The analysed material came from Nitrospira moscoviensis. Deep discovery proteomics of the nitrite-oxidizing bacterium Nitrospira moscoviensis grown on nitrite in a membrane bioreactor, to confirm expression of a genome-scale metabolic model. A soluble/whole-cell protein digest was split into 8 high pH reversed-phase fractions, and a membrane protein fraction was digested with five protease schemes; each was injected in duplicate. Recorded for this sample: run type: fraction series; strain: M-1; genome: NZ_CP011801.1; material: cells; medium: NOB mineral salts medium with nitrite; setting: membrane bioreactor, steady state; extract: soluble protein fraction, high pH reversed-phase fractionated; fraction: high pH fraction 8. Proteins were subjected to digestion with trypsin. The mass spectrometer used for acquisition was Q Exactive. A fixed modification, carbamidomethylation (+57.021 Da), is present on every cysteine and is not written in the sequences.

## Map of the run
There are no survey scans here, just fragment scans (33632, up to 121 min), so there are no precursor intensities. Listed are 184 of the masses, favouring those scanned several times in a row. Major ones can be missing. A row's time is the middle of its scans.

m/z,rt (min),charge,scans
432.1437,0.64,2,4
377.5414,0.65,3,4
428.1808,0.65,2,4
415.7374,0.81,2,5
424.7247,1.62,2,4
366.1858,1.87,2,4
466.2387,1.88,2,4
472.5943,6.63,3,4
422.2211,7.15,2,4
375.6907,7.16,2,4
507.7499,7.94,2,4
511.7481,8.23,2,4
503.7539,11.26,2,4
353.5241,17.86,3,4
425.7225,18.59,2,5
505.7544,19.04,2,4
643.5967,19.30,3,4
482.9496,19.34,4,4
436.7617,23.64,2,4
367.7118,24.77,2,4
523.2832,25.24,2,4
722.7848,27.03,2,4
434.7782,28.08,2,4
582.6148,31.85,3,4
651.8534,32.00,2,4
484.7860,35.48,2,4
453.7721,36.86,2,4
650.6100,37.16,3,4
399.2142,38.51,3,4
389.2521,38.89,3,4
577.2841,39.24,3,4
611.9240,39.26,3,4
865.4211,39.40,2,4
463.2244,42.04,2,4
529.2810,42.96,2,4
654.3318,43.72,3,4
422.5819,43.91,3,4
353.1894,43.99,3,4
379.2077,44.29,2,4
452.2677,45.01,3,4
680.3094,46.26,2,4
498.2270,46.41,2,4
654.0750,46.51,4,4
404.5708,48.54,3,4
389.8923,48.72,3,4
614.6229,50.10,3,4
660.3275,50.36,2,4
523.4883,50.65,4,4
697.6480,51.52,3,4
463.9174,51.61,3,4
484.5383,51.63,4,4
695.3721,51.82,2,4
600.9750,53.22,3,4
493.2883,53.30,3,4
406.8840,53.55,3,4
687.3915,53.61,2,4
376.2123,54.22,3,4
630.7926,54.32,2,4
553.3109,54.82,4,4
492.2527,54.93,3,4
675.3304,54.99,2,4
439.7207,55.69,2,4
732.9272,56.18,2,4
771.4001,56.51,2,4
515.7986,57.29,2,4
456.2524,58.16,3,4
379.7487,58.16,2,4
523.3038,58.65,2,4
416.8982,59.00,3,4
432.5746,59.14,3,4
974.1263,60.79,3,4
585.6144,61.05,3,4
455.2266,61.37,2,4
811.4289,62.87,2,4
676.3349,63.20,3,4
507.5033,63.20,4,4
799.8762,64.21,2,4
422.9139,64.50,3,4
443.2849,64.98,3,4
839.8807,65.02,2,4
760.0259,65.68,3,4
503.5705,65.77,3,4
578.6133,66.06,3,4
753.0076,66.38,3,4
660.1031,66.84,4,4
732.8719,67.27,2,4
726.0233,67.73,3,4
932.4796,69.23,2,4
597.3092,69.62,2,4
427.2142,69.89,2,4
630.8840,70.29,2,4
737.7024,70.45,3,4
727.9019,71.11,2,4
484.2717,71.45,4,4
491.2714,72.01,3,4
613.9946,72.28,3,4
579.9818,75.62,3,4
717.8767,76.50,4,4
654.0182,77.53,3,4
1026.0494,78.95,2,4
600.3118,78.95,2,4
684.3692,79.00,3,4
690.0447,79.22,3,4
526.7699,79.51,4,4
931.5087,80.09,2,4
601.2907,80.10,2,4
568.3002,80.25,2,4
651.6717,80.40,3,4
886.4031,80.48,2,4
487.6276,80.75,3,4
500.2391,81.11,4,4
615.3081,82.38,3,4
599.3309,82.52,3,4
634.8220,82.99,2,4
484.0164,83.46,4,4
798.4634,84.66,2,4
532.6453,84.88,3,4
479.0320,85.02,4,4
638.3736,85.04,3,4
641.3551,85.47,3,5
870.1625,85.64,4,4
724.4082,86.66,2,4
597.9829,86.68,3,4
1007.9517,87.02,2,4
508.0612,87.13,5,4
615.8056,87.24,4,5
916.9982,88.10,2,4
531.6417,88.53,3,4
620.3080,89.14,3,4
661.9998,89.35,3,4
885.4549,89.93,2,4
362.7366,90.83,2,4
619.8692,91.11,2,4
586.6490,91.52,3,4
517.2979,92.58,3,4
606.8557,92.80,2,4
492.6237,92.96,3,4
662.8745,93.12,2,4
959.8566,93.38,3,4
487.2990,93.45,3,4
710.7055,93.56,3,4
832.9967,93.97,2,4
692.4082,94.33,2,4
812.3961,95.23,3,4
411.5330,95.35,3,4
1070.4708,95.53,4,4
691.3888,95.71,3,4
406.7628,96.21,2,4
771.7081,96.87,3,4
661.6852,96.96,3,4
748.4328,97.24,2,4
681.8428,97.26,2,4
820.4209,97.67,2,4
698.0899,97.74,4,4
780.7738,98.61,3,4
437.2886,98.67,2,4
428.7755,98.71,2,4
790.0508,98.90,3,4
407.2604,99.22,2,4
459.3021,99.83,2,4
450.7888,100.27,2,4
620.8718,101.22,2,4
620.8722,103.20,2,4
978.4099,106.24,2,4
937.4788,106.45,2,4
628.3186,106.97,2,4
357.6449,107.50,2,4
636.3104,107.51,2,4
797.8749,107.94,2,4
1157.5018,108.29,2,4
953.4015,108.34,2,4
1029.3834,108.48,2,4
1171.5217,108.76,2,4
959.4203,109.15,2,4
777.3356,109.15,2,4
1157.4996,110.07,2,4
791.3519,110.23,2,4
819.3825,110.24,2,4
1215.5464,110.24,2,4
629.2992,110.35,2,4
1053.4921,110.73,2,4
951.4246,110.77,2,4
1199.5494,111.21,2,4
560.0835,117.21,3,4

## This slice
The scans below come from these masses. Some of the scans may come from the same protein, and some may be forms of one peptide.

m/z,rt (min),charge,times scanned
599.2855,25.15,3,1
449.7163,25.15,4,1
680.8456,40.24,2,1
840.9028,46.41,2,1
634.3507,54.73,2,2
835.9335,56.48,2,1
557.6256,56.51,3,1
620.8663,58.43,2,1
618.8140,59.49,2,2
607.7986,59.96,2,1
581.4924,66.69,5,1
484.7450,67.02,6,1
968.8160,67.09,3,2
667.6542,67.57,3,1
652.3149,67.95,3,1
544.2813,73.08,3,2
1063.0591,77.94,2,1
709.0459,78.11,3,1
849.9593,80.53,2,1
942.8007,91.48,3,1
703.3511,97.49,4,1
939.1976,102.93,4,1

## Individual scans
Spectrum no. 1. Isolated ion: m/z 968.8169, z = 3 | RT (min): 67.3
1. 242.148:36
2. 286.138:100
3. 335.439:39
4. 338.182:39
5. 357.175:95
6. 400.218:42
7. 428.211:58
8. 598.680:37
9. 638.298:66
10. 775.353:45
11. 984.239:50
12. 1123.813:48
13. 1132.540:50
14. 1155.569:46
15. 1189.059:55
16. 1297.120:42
Labelled peaks:
* 338.182 = y2
* 638.298 = y4
* 775.353 = y5
* 1132.540 = y19++
* 286.138 = b3
* 357.175 = b4
* 428.211 = b5
* 400.218 = a5
* 242.148 = VAA internal
ID: ADVAAVLGAPDKIVEANDHEIHHYYR isolated at M+1
Posterior probability: 90%
Could also be: none close
From: Outer membrane protein assembly factor BamE domain-containing protein (NITMOv2_0246, A0A0K2G6X8)

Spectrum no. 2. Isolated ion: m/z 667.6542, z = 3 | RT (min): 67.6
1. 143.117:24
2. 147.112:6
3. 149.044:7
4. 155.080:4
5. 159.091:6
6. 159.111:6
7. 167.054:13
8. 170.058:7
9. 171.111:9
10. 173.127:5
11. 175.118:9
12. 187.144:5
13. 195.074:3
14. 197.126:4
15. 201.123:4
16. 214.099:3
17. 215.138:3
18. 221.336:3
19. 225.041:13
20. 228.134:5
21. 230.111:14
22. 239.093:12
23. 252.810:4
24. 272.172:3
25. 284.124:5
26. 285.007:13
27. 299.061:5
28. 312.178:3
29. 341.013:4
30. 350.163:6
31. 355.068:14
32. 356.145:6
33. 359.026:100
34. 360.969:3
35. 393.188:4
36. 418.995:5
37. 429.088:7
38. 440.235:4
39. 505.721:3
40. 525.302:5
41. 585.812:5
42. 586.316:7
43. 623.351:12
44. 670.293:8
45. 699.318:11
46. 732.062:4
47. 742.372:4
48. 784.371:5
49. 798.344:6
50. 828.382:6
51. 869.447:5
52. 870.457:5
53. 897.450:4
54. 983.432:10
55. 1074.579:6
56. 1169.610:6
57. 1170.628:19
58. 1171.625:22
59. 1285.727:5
Labelled peaks:
* 175.118 = y1
* 312.178 = y2
* 440.235 = y3
* 699.318 = y6
* 350.163 = y6++
* 784.371 = b6
* 897.450 = b7
* 159.091 = imm W
ID: KWWPADLYLEGSDQHR
Posterior probability: 90%
Could also be: none close
From: Isoleucine--tRNA ligase (ileS, A0A0K2G8W7)

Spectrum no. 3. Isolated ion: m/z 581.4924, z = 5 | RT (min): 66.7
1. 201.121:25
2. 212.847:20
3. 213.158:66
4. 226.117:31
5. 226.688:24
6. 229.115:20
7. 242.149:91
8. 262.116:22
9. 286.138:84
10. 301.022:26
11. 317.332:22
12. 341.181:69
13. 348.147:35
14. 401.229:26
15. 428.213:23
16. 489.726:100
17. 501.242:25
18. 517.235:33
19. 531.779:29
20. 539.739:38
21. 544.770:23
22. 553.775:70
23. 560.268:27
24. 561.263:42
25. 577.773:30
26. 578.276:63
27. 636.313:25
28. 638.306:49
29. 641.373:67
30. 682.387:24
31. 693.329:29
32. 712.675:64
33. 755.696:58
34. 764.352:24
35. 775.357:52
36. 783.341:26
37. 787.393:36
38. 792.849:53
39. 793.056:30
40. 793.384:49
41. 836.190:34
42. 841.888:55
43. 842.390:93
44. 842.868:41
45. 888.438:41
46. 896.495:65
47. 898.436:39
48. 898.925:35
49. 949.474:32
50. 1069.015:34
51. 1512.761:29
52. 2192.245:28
Labelled peaks:
* 501.242 = y3
* 638.306 = y4
* 775.357 = y5
* 888.438 = y6
* 577.773 = y8++
* 841.888 = y13++
* 898.436 = y14++
* 712.675 = y17+++
* 793.056 = y20+++
* 286.138 = b3
* 428.213 = b5
* 783.341 = y12-H2O++
* 226.117 = GAP internal
* 242.149 = VAA internal
* 341.181 = PDK internal
* 793.384 = y20+++ isotope
* 842.390 = y13++ isotope
ID: ADVAAVLGAPDKIVEANDHEIHHYYR
Posterior probability: 90%
Could also be: none close
From: Outer membrane protein assembly factor BamE domain-containing protein (NITMOv2_0246, A0A0K2G6X8)

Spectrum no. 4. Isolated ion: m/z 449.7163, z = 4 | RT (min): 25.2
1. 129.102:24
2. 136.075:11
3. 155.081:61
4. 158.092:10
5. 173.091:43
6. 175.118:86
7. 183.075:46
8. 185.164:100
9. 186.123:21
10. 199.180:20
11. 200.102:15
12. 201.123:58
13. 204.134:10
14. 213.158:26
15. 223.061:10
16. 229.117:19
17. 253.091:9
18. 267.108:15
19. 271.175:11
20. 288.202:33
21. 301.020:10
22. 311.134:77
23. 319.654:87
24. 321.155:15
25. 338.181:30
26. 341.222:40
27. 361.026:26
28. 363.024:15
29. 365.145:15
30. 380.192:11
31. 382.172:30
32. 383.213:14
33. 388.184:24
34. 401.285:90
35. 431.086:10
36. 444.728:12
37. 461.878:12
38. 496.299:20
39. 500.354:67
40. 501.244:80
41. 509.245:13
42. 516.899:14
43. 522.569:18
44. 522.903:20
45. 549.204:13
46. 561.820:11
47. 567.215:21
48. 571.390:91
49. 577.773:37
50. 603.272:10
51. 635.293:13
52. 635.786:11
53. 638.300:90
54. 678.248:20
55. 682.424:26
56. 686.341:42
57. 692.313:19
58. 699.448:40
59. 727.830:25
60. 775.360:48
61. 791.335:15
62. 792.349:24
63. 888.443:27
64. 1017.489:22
Against scan 3, this peptide measures about 1107.59 Da lighter. Shared peaks include scan 3's y3, y4, y5, y6 and y8++.
Labelled peaks:
* 175.118 = y1
* 338.181 = y2
* 501.244 = y3
* 638.300 = y4
* 319.654 = y4++
* 775.360 = y5
* 388.184 = y5++
* 888.443 = y6
* 444.728 = y6++
* 1017.489 = y7
* 509.245 = y7++
* 577.773 = y8++
* 635.293 = y9++
* 692.313 = y10++
* 461.878 = y10+++
* 727.830 = y11++
* 792.349 = y12++
* 213.158 = b2
* 158.092 = y1-NH3
* 321.155 = y2-NH3
* 185.164 = a2
* 201.123 = VE-CO internal
* 229.117 = VE internal
* 253.091 = DH internal
* 267.108 = HE internal
* 380.192 = HEI internal
* 136.075 = imm Y
ID: IVEANDHEIHHYYR
Posterior probability: 99%
Could also be: none close
From: Outer membrane protein assembly factor BamE domain-containing protein (NITMOv2_0246, A0A0K2G6X8)
Probable co-eluting peptide: EAQAVLIR (2+), giving y2 288.202, y3 401.285, y4 500.354, y5 571.390, y6 699.448

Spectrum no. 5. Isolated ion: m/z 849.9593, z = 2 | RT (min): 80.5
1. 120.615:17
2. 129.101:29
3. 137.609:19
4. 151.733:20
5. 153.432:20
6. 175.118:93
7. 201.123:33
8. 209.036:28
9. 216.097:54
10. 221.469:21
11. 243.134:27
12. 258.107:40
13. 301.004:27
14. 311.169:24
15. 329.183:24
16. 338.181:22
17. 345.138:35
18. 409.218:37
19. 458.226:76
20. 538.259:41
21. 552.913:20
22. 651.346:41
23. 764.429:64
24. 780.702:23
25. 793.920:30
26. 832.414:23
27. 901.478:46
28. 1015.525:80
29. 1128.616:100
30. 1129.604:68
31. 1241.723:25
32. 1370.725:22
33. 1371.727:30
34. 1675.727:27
Labelled peaks:
* 175.118 = y1
* 338.181 = y2
* 409.218 = y3
* 538.259 = y4
* 651.346 = y5
* 764.429 = y6
* 901.478 = y7
* 1015.525 = y8
* 1128.616 = y9
* 1241.723 = y10
* 1370.725 = y11
* 201.123 = b2
* 329.183 = b3
* 458.226 = b4
* 311.169 = b3-H2O
* 216.097 = SQ internal
* 243.134 = EI internal
* 258.107 = QE internal
* 345.138 = SQE internal
* 1371.727 = y11 isotope
ID: ISQEILNHLIEAYR
Posterior probability: 99%
Could also be: none close
From: Isoleucine--tRNA ligase (ileS, A0A0K2G8W7)

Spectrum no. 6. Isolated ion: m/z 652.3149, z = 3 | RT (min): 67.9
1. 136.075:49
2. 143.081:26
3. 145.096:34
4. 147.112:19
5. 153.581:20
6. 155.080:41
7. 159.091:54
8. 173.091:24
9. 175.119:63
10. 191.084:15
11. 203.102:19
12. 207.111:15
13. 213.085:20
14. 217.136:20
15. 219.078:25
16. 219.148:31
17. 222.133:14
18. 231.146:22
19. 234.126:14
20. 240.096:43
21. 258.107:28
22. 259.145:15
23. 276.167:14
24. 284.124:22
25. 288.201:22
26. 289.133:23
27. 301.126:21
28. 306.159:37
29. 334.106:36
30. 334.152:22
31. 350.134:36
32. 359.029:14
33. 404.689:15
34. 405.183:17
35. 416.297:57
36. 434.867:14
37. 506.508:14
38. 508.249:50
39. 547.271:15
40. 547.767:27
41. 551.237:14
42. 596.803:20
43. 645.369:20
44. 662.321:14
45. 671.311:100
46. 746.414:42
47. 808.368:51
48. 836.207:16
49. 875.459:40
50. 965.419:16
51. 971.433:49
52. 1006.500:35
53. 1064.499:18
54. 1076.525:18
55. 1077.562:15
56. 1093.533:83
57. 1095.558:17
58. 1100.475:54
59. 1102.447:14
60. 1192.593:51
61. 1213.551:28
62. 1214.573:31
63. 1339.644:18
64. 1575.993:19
Labelled peaks:
* 147.112 = y1
* 416.297 = y3
* 645.369 = y5
* 746.414 = y6
* 875.459 = y7
* 1006.500 = y8
* 1093.533 = y9
* 547.271 = y9++
* 1192.593 = y10
* 596.803 = y10++
* 1339.644 = y11
* 173.091 = b2
* 1076.525 = y9-NH3
* 155.080 = b2-H2O
* 284.124 = b3-H2O
* 145.096 = a2
* 159.091 = imm W
ID: ATEQWFVSMETNDLRK
Posterior probability: 99%
Could also be: none close
From: Isoleucine--tRNA ligase (ileS, A0A0K2G8W7)
Probable co-eluting peptide: KFSDMMIEYHYGFER (3+), giving y1 175.119, y4 508.249, y5 671.311, y6 808.368, y7 971.433, y8 1100.475

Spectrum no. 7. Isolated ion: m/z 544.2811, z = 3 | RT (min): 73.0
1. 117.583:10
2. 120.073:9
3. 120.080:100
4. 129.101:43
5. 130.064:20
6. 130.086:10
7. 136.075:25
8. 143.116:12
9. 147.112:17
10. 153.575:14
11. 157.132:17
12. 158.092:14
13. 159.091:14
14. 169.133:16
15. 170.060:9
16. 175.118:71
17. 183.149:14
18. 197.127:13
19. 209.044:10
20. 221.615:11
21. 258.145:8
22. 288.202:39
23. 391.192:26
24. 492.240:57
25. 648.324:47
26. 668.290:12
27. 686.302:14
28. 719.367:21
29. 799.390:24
Labelled peaks:
* 175.118 = y1
* 391.192 = y3
* 492.240 = y4
* 648.324 = y6
* 719.367 = y7
* 686.302 = b6
* 799.390 = b7
* 158.092 = y1-NH3
* 668.290 = b6-H2O
* 258.145 = GVT internal
* 120.080 = imm F
* 159.091 = imm W
ID: GWFHSALLAGVTTDR
Posterior probability: 99%
Could also be: none close
From: Isoleucine--tRNA ligase (ileS, A0A0K2G8W7)

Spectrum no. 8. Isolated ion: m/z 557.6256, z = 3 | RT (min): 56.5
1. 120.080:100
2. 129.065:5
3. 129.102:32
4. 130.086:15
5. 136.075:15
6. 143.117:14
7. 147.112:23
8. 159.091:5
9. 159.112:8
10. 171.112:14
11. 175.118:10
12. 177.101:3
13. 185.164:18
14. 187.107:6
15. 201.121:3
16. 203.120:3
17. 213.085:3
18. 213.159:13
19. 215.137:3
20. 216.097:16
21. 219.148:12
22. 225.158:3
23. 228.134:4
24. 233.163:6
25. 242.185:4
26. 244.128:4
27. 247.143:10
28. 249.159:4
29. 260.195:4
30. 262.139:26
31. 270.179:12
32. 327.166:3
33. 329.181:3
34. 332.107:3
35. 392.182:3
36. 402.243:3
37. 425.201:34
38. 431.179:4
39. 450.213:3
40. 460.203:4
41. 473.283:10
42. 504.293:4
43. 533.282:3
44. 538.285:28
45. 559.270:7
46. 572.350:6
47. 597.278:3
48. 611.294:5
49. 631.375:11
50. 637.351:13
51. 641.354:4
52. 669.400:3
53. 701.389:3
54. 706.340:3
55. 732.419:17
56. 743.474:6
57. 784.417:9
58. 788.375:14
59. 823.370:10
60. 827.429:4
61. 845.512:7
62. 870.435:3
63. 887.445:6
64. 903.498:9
Labelled peaks:
* 147.112 = y1
* 262.139 = y2
* 425.201 = y3
* 538.285 = y4
* 637.351 = y5
* 784.417 = y6
* 216.097 = b2
* 329.181 = b3
* 788.375 = b7
* 887.445 = b8
* 129.102 = y1-H2O
* 130.086 = y1-NH3
* 244.128 = y2-H2O
* 185.164 = VI-CO internal
* 213.159 = VI internal
* 219.148 = VF-CO internal
* 228.134 = NI internal
* 242.185 = IK internal
* 247.143 = VF internal
* 332.107 = SED internal
* 392.182 = IYD internal
* 431.179 = SEDV internal
* 460.203 = KSED internal
* 120.080 = imm F
* 136.075 = imm Y
ID: TNIKSEDVFVIYDK
Posterior probability: 99%
Could also be: none close
From: Outer membrane protein assembly factor BamE domain-containing protein (NITMOv2_0246, A0A0K2G6X8)

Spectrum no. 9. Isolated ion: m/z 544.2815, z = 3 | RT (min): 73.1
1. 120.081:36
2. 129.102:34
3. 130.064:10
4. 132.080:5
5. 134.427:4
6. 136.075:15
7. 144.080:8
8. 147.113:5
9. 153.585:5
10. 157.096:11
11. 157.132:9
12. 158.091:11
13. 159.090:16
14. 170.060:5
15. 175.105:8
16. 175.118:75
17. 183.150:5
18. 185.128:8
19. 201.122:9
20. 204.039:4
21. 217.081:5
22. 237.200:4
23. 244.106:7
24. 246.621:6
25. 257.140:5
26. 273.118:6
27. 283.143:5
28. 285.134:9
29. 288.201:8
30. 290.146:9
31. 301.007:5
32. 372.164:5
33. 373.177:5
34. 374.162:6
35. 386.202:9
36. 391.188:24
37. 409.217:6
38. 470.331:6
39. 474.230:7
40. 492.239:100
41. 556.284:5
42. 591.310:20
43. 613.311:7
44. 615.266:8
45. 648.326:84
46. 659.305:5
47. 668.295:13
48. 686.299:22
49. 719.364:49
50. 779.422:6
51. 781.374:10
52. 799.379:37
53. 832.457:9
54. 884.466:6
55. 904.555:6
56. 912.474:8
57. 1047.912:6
The same precursor as scan 7 and at about the same time. The peaks in common include scan 7's b6, b7, y1, y3, y4, y6 and y7.
Labelled peaks:
* 175.118 = y1
* 290.146 = y2
* 391.188 = y3
* 492.239 = y4
* 246.621 = y4++
* 591.310 = y5
* 648.326 = y6
* 719.364 = y7
* 832.457 = y8
* 244.106 = b2
* 615.266 = b5
* 686.299 = b6
* 799.379 = b7
* 912.474 = b8
* 158.091 = y1-NH3
* 273.118 = y2-NH3
* 373.177 = y3-H2O
* 374.162 = y3-NH3
* 474.230 = y4-H2O
* 668.295 = b6-H2O
* 781.374 = b7-H2O
* 129.102 = GV-CO internal
* 157.096 = GV internal
* 157.132 = AL-CO internal
* 185.128 = AL internal
* 201.122 = VT internal
* 217.081 = TD internal
* 257.140 = FH-CO internal
* 285.134 = FH internal
* 372.164 = FHS internal
* 409.217 = HSAL internal
* 120.081 = imm F
* 159.090 = imm W
ID: GWFHSALLAGVTTDR
Posterior probability: 99%
Could also be: none close
From: Isoleucine--tRNA ligase (ileS, A0A0K2G8W7)

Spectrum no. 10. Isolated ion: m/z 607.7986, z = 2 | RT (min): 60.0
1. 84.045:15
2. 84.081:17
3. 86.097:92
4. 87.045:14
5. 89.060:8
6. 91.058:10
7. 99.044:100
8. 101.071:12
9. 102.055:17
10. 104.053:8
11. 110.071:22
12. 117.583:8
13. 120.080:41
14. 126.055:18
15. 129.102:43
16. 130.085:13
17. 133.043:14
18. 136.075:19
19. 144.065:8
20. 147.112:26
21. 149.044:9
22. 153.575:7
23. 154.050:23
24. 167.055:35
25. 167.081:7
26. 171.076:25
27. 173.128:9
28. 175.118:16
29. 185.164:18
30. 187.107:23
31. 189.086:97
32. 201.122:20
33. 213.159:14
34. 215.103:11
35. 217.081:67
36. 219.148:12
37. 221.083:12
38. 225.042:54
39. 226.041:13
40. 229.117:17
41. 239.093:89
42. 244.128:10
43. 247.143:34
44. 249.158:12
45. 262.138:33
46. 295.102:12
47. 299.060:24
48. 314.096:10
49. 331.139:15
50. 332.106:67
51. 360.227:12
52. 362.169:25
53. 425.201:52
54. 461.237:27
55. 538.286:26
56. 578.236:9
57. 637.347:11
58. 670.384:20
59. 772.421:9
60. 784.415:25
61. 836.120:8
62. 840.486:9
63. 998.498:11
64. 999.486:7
Relative to scan 8, the neutral mass is about 456.27 Da lighter. Recurring here: scan 8's y1, y2, y3, y4, y5 and y6. Moved by the same mass: that scan's b7 to 332.106 (b3 here).
Labelled peaks:
* 147.112 = y1
* 262.138 = y2
* 425.201 = y3
* 538.286 = y4
* 637.347 = y5
* 784.415 = y6
* 998.498 = y8
* 217.081 = b2
* 332.106 = b3
* 578.236 = b5
* 129.102 = y1-H2O
* 130.085 = y1-NH3
* 244.128 = y2-H2O
* 314.096 = b3-H2O
* 189.086 = a2
* 360.227 = FVI internal
* 362.169 = DVF internal
* 461.237 = DVFV internal
* 84.045 = imm E-H2O
* 84.081 = imm K-NH3
* 86.097 = imm L/I
* 102.055 = imm E
* 120.080 = imm F
* 136.075 = imm Y
ID: SEDVFVIYDK
Posterior probability: 99%
Could also be: none close
From: Outer membrane protein assembly factor BamE domain-containing protein (NITMOv2_0246, A0A0K2G6X8)

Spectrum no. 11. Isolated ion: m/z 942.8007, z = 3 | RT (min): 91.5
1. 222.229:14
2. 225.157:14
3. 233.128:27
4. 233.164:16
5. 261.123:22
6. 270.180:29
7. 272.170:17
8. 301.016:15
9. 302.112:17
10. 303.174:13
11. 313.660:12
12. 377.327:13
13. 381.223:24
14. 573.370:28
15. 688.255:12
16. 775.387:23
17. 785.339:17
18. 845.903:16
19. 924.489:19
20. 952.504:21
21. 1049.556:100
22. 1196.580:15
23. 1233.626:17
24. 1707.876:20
Labelled peaks:
* 573.370 = y5
* 952.504 = y8
* 1049.556 = y9
* 270.180 = b3
* 1196.580 = y20-NH3++
ID: LGVFGEWQHPYLTM(ox)TPSYEATIIR isolated at M+1
Posterior probability: 55%
Could also be: none close
From: Isoleucine--tRNA ligase (ileS, A0A0K2G8W7), if the peptide is right

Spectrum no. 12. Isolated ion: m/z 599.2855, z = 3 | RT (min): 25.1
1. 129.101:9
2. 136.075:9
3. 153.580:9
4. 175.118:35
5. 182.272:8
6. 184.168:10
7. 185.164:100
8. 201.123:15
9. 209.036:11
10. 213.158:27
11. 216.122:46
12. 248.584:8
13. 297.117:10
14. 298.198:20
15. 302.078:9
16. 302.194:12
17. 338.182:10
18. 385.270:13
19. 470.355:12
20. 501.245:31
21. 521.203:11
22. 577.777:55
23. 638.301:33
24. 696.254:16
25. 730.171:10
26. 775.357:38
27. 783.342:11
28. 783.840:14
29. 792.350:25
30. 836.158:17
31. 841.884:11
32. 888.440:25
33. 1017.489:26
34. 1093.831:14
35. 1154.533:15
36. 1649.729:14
The same neutral mass as scan 4, in a different charge state and at about the same time. Recurring here: that scan's y2, y3, y4, y5, y6, y7, y8++ and y12++.
Labelled peaks:
* 175.118 = y1
* 338.182 = y2
* 501.245 = y3
* 638.301 = y4
* 775.357 = y5
* 888.440 = y6
* 1017.489 = y7
* 1154.533 = y8
* 577.777 = y8++
* 792.350 = y12++
* 841.884 = y13++
* 213.158 = b2
* 783.342 = y12-H2O++
* 783.840 = y12-NH3++
* 185.164 = a2
* 136.075 = imm Y
ID: IVEANDHEIHHYYR
Posterior probability: 99%
Could also be: none close
From: Outer membrane protein assembly factor BamE domain-containing protein (NITMOv2_0246, A0A0K2G6X8)

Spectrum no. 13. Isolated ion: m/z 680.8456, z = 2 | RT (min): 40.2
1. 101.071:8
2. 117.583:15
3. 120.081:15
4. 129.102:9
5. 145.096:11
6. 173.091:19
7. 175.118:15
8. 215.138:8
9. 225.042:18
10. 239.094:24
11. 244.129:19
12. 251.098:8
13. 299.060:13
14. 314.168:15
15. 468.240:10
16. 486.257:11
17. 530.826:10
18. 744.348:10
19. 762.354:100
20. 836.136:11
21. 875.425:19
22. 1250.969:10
Labelled peaks:
* 175.118 = y1
* 762.354 = y7
* 173.091 = b2
* 244.129 = b3
* 486.257 = b5
* 744.348 = y7-H2O
* 468.240 = b5-H2O
* 145.096 = a2
* 314.168 = AEL internal
ID: TAAELLPAGTTCR
Posterior probability: 90%
Could also be: none close
From: Isoleucine--tRNA ligase (ileS, A0A0K2G8W7)

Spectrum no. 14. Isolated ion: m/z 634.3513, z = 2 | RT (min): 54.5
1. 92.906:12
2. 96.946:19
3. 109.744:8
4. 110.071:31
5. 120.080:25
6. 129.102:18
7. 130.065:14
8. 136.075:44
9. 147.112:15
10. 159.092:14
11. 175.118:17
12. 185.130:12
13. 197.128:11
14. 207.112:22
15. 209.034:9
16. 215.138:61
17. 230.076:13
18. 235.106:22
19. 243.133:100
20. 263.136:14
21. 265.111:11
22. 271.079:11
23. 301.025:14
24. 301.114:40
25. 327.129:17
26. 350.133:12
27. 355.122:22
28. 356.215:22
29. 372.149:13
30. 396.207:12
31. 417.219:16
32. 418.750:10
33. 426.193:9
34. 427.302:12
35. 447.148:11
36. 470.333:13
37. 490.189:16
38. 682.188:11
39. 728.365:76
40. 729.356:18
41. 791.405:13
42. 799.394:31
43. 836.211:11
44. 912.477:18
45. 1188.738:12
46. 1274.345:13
Labelled peaks:
* 175.118 = y1
* 417.219 = y4
* 728.365 = y7
* 799.394 = y8
* 912.477 = y9
* 243.133 = b2
* 356.215 = b3
* 215.138 = a2
* 301.114 = DNA internal
* 426.193 = PVDN internal
ID: LEILAPVDNAGR
Posterior probability: 99%
Could also be: none close
From: Isoleucine--tRNA ligase (ileS, A0A0K2G8W7)

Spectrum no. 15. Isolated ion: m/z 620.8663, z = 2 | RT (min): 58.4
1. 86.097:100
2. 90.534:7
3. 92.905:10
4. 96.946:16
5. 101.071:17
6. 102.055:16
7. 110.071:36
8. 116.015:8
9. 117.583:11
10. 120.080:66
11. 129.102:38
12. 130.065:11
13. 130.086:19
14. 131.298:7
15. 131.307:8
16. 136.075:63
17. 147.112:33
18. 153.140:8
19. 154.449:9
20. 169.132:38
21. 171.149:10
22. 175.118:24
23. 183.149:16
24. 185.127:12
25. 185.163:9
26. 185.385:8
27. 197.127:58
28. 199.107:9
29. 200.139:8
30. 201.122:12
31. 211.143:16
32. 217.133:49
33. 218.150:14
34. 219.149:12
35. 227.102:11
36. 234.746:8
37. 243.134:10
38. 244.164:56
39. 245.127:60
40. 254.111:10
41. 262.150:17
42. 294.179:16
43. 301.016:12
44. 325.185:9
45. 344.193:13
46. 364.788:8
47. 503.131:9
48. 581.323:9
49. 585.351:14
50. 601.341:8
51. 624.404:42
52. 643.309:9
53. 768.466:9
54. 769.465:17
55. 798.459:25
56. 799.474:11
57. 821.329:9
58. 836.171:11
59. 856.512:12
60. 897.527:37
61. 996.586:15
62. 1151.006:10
Labelled peaks:
* 147.112 = y1
* 218.150 = y2
* 624.404 = y6
* 798.459 = y8
* 897.527 = y9
* 996.586 = y10
* 245.127 = b2
* 344.193 = b3
* 129.102 = y1-H2O
* 130.086 = y1-NH3
* 200.139 = y2-H2O
* 201.122 = y2-NH3
* 217.133 = a2
* 294.179 = PPV internal
* 86.097 = imm L/I
* 120.080 = imm F
ID: FPVVSSPPVLAK
Posterior probability: 99%
Could also be: none close
From: Isoleucine--tRNA ligase (ileS, A0A0K2G8W7)

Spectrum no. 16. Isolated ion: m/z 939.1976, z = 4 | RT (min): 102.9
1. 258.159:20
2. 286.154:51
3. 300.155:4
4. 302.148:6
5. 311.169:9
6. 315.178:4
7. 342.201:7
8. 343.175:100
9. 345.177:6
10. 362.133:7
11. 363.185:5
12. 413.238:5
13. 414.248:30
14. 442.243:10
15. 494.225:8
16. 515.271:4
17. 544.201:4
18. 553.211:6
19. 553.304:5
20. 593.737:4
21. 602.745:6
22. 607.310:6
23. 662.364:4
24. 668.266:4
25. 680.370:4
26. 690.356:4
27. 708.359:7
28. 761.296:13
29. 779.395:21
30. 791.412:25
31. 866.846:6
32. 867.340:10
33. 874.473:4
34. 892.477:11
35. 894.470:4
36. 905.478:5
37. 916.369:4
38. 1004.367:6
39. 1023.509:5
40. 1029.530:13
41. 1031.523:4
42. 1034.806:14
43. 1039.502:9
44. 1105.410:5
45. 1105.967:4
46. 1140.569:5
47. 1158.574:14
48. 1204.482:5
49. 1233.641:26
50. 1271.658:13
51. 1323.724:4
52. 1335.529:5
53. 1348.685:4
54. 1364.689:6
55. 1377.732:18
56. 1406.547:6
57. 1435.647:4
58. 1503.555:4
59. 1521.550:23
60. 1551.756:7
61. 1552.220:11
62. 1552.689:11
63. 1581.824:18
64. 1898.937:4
Labelled peaks:
* 363.185 = y3
* 494.225 = y4
* 607.310 = y5
* 708.359 = y6
* 779.395 = y7
* 892.477 = y8
* 1029.530 = y9
* 515.271 = y9++
* 1158.574 = y10
* 1271.658 = y11
* 1581.824 = y14
* 791.412 = y14++
* 1898.937 = y17
* 1034.806 = y28+++
* 286.154 = b2
* 343.175 = b3
* 442.243 = b4
* 345.177 = y3-H2O
* 874.473 = y8-H2O
* 1140.569 = y10-H2O
* 258.159 = a2
* 315.178 = a3
* 414.248 = a4
* 302.148 = PGF internal
* 311.169 = PNV internal
* 342.201 = VIE internal
* 690.356 = PNVIEH internal
ID: VWGVPIPGFTCGSCHTVMADPNVIEHIATLMESK
Posterior probability: 90%
Could also be: none close
From: Isoleucine--tRNA ligase (ileS, A0A0K2G8W7)

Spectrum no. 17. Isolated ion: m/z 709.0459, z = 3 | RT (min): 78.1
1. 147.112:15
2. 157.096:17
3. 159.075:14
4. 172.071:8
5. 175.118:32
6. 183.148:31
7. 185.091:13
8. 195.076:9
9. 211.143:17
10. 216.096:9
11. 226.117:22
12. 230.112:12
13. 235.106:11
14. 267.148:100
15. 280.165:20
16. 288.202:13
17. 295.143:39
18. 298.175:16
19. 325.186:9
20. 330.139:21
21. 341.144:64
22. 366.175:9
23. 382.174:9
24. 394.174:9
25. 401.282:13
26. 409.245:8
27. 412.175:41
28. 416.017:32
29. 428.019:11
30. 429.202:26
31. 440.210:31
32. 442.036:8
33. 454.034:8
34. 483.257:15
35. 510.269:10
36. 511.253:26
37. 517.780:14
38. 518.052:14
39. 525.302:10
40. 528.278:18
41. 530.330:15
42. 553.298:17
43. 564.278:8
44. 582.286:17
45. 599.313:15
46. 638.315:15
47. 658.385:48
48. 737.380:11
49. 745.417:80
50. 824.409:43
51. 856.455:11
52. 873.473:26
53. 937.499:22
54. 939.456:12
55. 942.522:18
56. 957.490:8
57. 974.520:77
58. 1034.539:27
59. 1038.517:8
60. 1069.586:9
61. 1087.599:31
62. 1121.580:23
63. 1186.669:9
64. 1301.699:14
Labelled peaks:
* 175.118 = y1
* 288.202 = y2
* 401.282 = y3
* 530.330 = y4
* 658.385 = y6
* 745.417 = y7
* 873.473 = y8
* 974.520 = y9
* 1087.599 = y10
* 1186.669 = y11
* 1301.699 = y12
* 159.075 = b2
* 216.096 = b3
* 330.139 = b4
* 528.278 = b6
* 599.313 = b7
* 939.456 = b10
* 1038.517 = b11
* 856.455 = y8-NH3
* 957.490 = y9-NH3
* 1069.586 = y10-H2O
* 510.269 = b6-H2O
* 511.253 = b6-NH3
* 582.286 = b7-NH3
* 172.071 = GN internal
* 226.117 = PQ internal
* 230.112 = TQ internal
* 341.144 = PQD internal
* 440.210 = PQDV internal
* 553.298 = PQDVI internal
ID: SAGNVVAPQDVITQSGAEILR
Posterior probability: 99%
Could also be: none close
From: Isoleucine--tRNA ligase (ileS, A0A0K2G8W7)

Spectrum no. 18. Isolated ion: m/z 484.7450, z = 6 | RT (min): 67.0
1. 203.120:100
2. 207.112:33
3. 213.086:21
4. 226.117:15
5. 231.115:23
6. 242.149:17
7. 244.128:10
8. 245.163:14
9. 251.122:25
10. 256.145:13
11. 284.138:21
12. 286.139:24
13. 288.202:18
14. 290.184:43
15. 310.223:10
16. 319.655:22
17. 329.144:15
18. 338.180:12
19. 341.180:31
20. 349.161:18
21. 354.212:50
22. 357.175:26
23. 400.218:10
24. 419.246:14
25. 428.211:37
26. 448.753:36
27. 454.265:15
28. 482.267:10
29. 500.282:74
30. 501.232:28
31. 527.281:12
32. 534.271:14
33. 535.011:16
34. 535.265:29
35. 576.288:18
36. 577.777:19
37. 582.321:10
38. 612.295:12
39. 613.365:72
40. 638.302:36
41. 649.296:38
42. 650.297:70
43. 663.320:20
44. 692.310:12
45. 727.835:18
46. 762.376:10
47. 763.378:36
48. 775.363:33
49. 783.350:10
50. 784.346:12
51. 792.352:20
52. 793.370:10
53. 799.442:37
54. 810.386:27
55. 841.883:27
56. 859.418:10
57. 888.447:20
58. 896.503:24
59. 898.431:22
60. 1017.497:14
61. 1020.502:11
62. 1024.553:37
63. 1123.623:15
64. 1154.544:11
The same neutral mass as scan 3, in a different charge state and at about the same time. Recurring here: scan 3's b3, b5, y4, y5, y6, y8++, y13++ and y14++.
Labelled peaks:
* 338.180 = y2
* 251.122 = y3++
* 638.302 = y4
* 319.655 = y4++
* 775.363 = y5
* 888.447 = y6
* 1017.497 = y7
* 1154.544 = y8
* 577.777 = y8++
* 692.310 = y10++
* 727.835 = y11++
* 792.352 = y12++
* 841.883 = y13++
* 898.431 = y14++
* 286.139 = b3
* 357.175 = b4
* 428.211 = b5
* 527.281 = b6
* 783.350 = y12-H2O++
* 400.218 = a5
* 226.117 = GAP internal
* 242.149 = VAA internal
* 341.180 = PDK internal
* 454.265 = PDKI internal
ID: ADVAAVLGAPDKIVEANDHEIHHYYR
Posterior probability: 99%
Could also be: none close
From: Outer membrane protein assembly factor BamE domain-containing protein (NITMOv2_0246, A0A0K2G6X8)

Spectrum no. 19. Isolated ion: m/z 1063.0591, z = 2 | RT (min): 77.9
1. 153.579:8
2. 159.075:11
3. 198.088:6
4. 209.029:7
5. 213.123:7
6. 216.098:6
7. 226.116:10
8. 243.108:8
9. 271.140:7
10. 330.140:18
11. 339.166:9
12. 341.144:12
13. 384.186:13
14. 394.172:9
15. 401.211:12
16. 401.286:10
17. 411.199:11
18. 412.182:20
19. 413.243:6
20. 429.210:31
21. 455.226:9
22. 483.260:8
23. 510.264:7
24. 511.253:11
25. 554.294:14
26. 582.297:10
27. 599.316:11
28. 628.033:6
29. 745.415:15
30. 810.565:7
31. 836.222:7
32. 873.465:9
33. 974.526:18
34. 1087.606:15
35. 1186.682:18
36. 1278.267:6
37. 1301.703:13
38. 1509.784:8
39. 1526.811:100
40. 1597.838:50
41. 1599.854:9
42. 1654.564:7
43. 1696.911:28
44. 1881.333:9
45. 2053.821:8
The same neutral mass as scan 17, in a different charge state and at about the same time. The peaks in common include that scan's b7, y3, y7, y8, y9, y10, y11 and y12.
Labelled peaks:
* 401.286 = y3
* 745.415 = y7
* 873.465 = y8
* 974.526 = y9
* 1087.606 = y10
* 1186.682 = y11
* 1301.703 = y12
* 1526.811 = y14
* 1597.838 = y15
* 1696.911 = y16
* 159.075 = b2
* 216.098 = b3
* 330.140 = b4
* 429.210 = b5
* 599.316 = b7
* 1509.784 = y14-NH3
* 198.088 = b3-H2O
* 411.199 = b5-H2O
* 412.182 = b5-NH3
* 510.264 = b6-H2O
* 511.253 = b6-NH3
* 582.297 = b7-NH3
* 401.211 = a5
* 226.116 = PQ internal
* 243.108 = AGN internal
* 271.140 = GNV internal
* 341.144 = PQD internal
ID: SAGNVVAPQDVITQSGAEILR
Posterior probability: 99%
Could also be: none close
From: Isoleucine--tRNA ligase (ileS, A0A0K2G8W7)

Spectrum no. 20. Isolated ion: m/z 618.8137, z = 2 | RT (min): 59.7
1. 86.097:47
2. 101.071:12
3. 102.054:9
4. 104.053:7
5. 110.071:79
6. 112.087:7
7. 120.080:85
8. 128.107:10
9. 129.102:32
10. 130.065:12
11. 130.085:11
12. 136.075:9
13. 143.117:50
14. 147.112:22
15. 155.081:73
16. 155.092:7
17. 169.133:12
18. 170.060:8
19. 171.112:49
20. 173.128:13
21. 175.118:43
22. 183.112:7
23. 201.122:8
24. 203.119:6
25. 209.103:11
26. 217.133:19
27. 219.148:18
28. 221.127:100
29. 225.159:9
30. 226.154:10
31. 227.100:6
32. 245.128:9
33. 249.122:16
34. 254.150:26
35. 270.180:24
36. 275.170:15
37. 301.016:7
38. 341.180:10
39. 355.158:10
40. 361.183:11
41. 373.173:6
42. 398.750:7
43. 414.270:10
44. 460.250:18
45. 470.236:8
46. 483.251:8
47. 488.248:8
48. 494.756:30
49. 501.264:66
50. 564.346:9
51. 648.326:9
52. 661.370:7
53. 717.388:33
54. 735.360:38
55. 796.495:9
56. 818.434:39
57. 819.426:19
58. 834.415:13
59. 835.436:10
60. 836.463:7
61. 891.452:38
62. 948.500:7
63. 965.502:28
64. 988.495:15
Labelled peaks:
* 147.112 = y1
* 275.170 = y3
* 501.264 = y5
* 648.326 = y6
* 735.360 = y7
* 891.452 = y9
* 494.756 = y10++
* 249.122 = b2
* 129.102 = y1-H2O
* 130.085 = y1-NH3
* 201.122 = y2-NH3
* 483.251 = y5-H2O
* 221.127 = a2
* 254.150 = PGV internal
* 341.180 = PGVS internal
* 355.158 = PEGA internal
* 488.248 = PGVSF internal
* 102.054 = imm E
* 120.080 = imm F
ID: TFPGVSFPEGAK
Posterior probability: 99%
Could also be: none close
From: Isoleucine--tRNA ligase (ileS, A0A0K2G8W7)
Probable co-eluting peptide: GIVFTGSIVGER (2+), giving b2 171.112, y1 175.118, b3 270.180, y3 361.183, y4 460.250, y7 717.388, y8 818.434, y9 965.502

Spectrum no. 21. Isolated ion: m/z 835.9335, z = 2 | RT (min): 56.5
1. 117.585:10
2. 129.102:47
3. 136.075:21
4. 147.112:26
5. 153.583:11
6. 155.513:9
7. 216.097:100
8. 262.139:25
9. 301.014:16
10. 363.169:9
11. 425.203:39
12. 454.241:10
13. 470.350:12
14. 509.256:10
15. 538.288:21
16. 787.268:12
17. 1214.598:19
The same neutral mass as scan 8, in a different charge state and at about the same time. The peaks in common include that scan's b2, y1, y2, y3 and y4.
Labelled peaks:
* 147.112 = y1
* 262.139 = y2
* 425.203 = y3
* 538.288 = y4
* 1214.598 = y10
* 216.097 = b2
* 129.102 = y1-H2O
* 509.256 = b9-NH3++
* 136.075 = imm Y
ID: TNIKSEDVFVIYDK
Posterior probability: 90%
Could also be: none close
From: Outer membrane protein assembly factor BamE domain-containing protein (NITMOv2_0246, A0A0K2G6X8)

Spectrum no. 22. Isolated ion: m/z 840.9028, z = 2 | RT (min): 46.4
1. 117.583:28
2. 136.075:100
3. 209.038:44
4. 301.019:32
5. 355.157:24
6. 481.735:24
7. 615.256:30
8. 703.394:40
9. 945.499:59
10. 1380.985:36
Labelled peaks:
* 703.394 = y7
* 945.499 = y9
* 136.075 = imm Y
ID: GTYGEEVNQGDVTAIK
Posterior probability: 60%
Could also be: none close
From: Outer membrane protein assembly factor BamE domain-containing protein (NITMOv2_0246, A0A0K2G6X8), if the peptide is right

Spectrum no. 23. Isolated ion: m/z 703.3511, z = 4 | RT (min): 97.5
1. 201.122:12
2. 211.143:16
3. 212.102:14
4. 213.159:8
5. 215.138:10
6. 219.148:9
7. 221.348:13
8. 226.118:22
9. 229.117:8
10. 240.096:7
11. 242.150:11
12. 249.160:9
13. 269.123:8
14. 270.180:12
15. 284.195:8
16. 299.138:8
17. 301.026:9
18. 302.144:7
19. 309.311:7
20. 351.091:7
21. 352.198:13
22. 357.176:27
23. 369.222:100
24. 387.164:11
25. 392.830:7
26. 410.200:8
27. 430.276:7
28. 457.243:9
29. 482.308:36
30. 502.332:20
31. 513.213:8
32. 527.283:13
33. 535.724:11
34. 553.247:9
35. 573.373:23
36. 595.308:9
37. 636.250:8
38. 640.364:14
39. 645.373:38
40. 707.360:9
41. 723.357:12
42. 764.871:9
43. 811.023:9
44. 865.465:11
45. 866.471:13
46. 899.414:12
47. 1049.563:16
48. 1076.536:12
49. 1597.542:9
Labelled peaks:
* 502.332 = y4
* 573.373 = y5
* 865.465 = y7
* 1049.563 = y9
* 270.180 = b3
* 764.871 = b13++
* 866.471 = y7 isotope
ID: LGVFGEWQHPYLTMTPSYEATIIR isolated at M+1
Posterior probability: 85%
Could also be: none close
From: Isoleucine--tRNA ligase (ileS, A0A0K2G8W7)

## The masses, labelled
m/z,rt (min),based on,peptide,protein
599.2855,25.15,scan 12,IVEANDHEIHHYYR,Outer membrane protein assembly factor BamE domain-containing protein (A0A0K2G6X8)
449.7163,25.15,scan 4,IVEANDHEIHHYYR,Outer membrane protein assembly factor BamE domain-containing protein (A0A0K2G6X8)
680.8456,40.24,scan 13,TAAELLPAGTTCR,ileS
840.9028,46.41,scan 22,GTYGEEVNQGDVTAIK (uncertain),"Outer membrane protein assembly factor BamE domain-containing protein (A0A0K2G6X8), if the peptide is right"
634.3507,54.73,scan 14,LEILAPVDNAGR,ileS
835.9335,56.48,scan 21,TNIKSEDVFVIYDK,Outer membrane protein assembly factor BamE domain-containing protein (A0A0K2G6X8)
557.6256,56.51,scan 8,TNIKSEDVFVIYDK,Outer membrane protein assembly factor BamE domain-containing protein (A0A0K2G6X8)
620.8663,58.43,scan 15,FPVVSSPPVLAK,ileS
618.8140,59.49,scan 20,TFPGVSFPEGAK,ileS
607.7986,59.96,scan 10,SEDVFVIYDK,Outer membrane protein assembly factor BamE domain-containing protein (A0A0K2G6X8)
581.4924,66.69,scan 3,ADVAAVLGAPDKIVEANDHEIHHYYR,Outer membrane protein assembly factor BamE domain-containing protein (A0A0K2G6X8)
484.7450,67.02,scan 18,ADVAAVLGAPDKIVEANDHEIHHYYR,Outer membrane protein assembly factor BamE domain-containing protein (A0A0K2G6X8)
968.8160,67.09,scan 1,ADVAAVLGAPDKIVEANDHEIHHYYR isolated at M+1,Outer membrane protein assembly factor BamE domain-containing protein (A0A0K2G6X8)
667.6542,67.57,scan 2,KWWPADLYLEGSDQHR,ileS
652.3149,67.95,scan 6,ATEQWFVSMETNDLRK,ileS
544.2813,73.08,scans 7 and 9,GWFHSALLAGVTTDR,ileS
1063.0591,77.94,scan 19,SAGNVVAPQDVITQSGAEILR,ileS
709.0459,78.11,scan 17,SAGNVVAPQDVITQSGAEILR,ileS
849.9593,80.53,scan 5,ISQEILNHLIEAYR,ileS
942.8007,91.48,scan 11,LGVFGEWQHPYLTM(ox)TPSYEATIIR isolated at M+1 (uncertain),"ileS, if the peptide is right"
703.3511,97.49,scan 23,LGVFGEWQHPYLTMTPSYEATIIR isolated at M+1,ileS
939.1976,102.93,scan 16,VWGVPIPGFTCGSCHTVMADPNVIEHIATLMESK,ileS

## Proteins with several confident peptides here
- Scans 1, 3, 4, 8, 10, 12, 18 and 21: 4 peptides of Outer membrane protein assembly factor BamE domain-containing protein (NITMOv2_0246, A0A0K2G6X8). These scans cover residues 47-72 and 86-99 of its 125 residues. Scan 22 may belong here too.
- Scans 2, 5, 6, 7, 9, 13, 14, 15, 16, 17, 19, 20 and 23: 11 peptides of Isoleucine--tRNA ligase (ileS, A0A0K2G8W7). These scans cover residues 143-166, 213-236, 363-374, 428-443, 480-513, 522-534, 566-596, 620-640 and 654-667 of its 937 residues. Scan 11 may belong here too.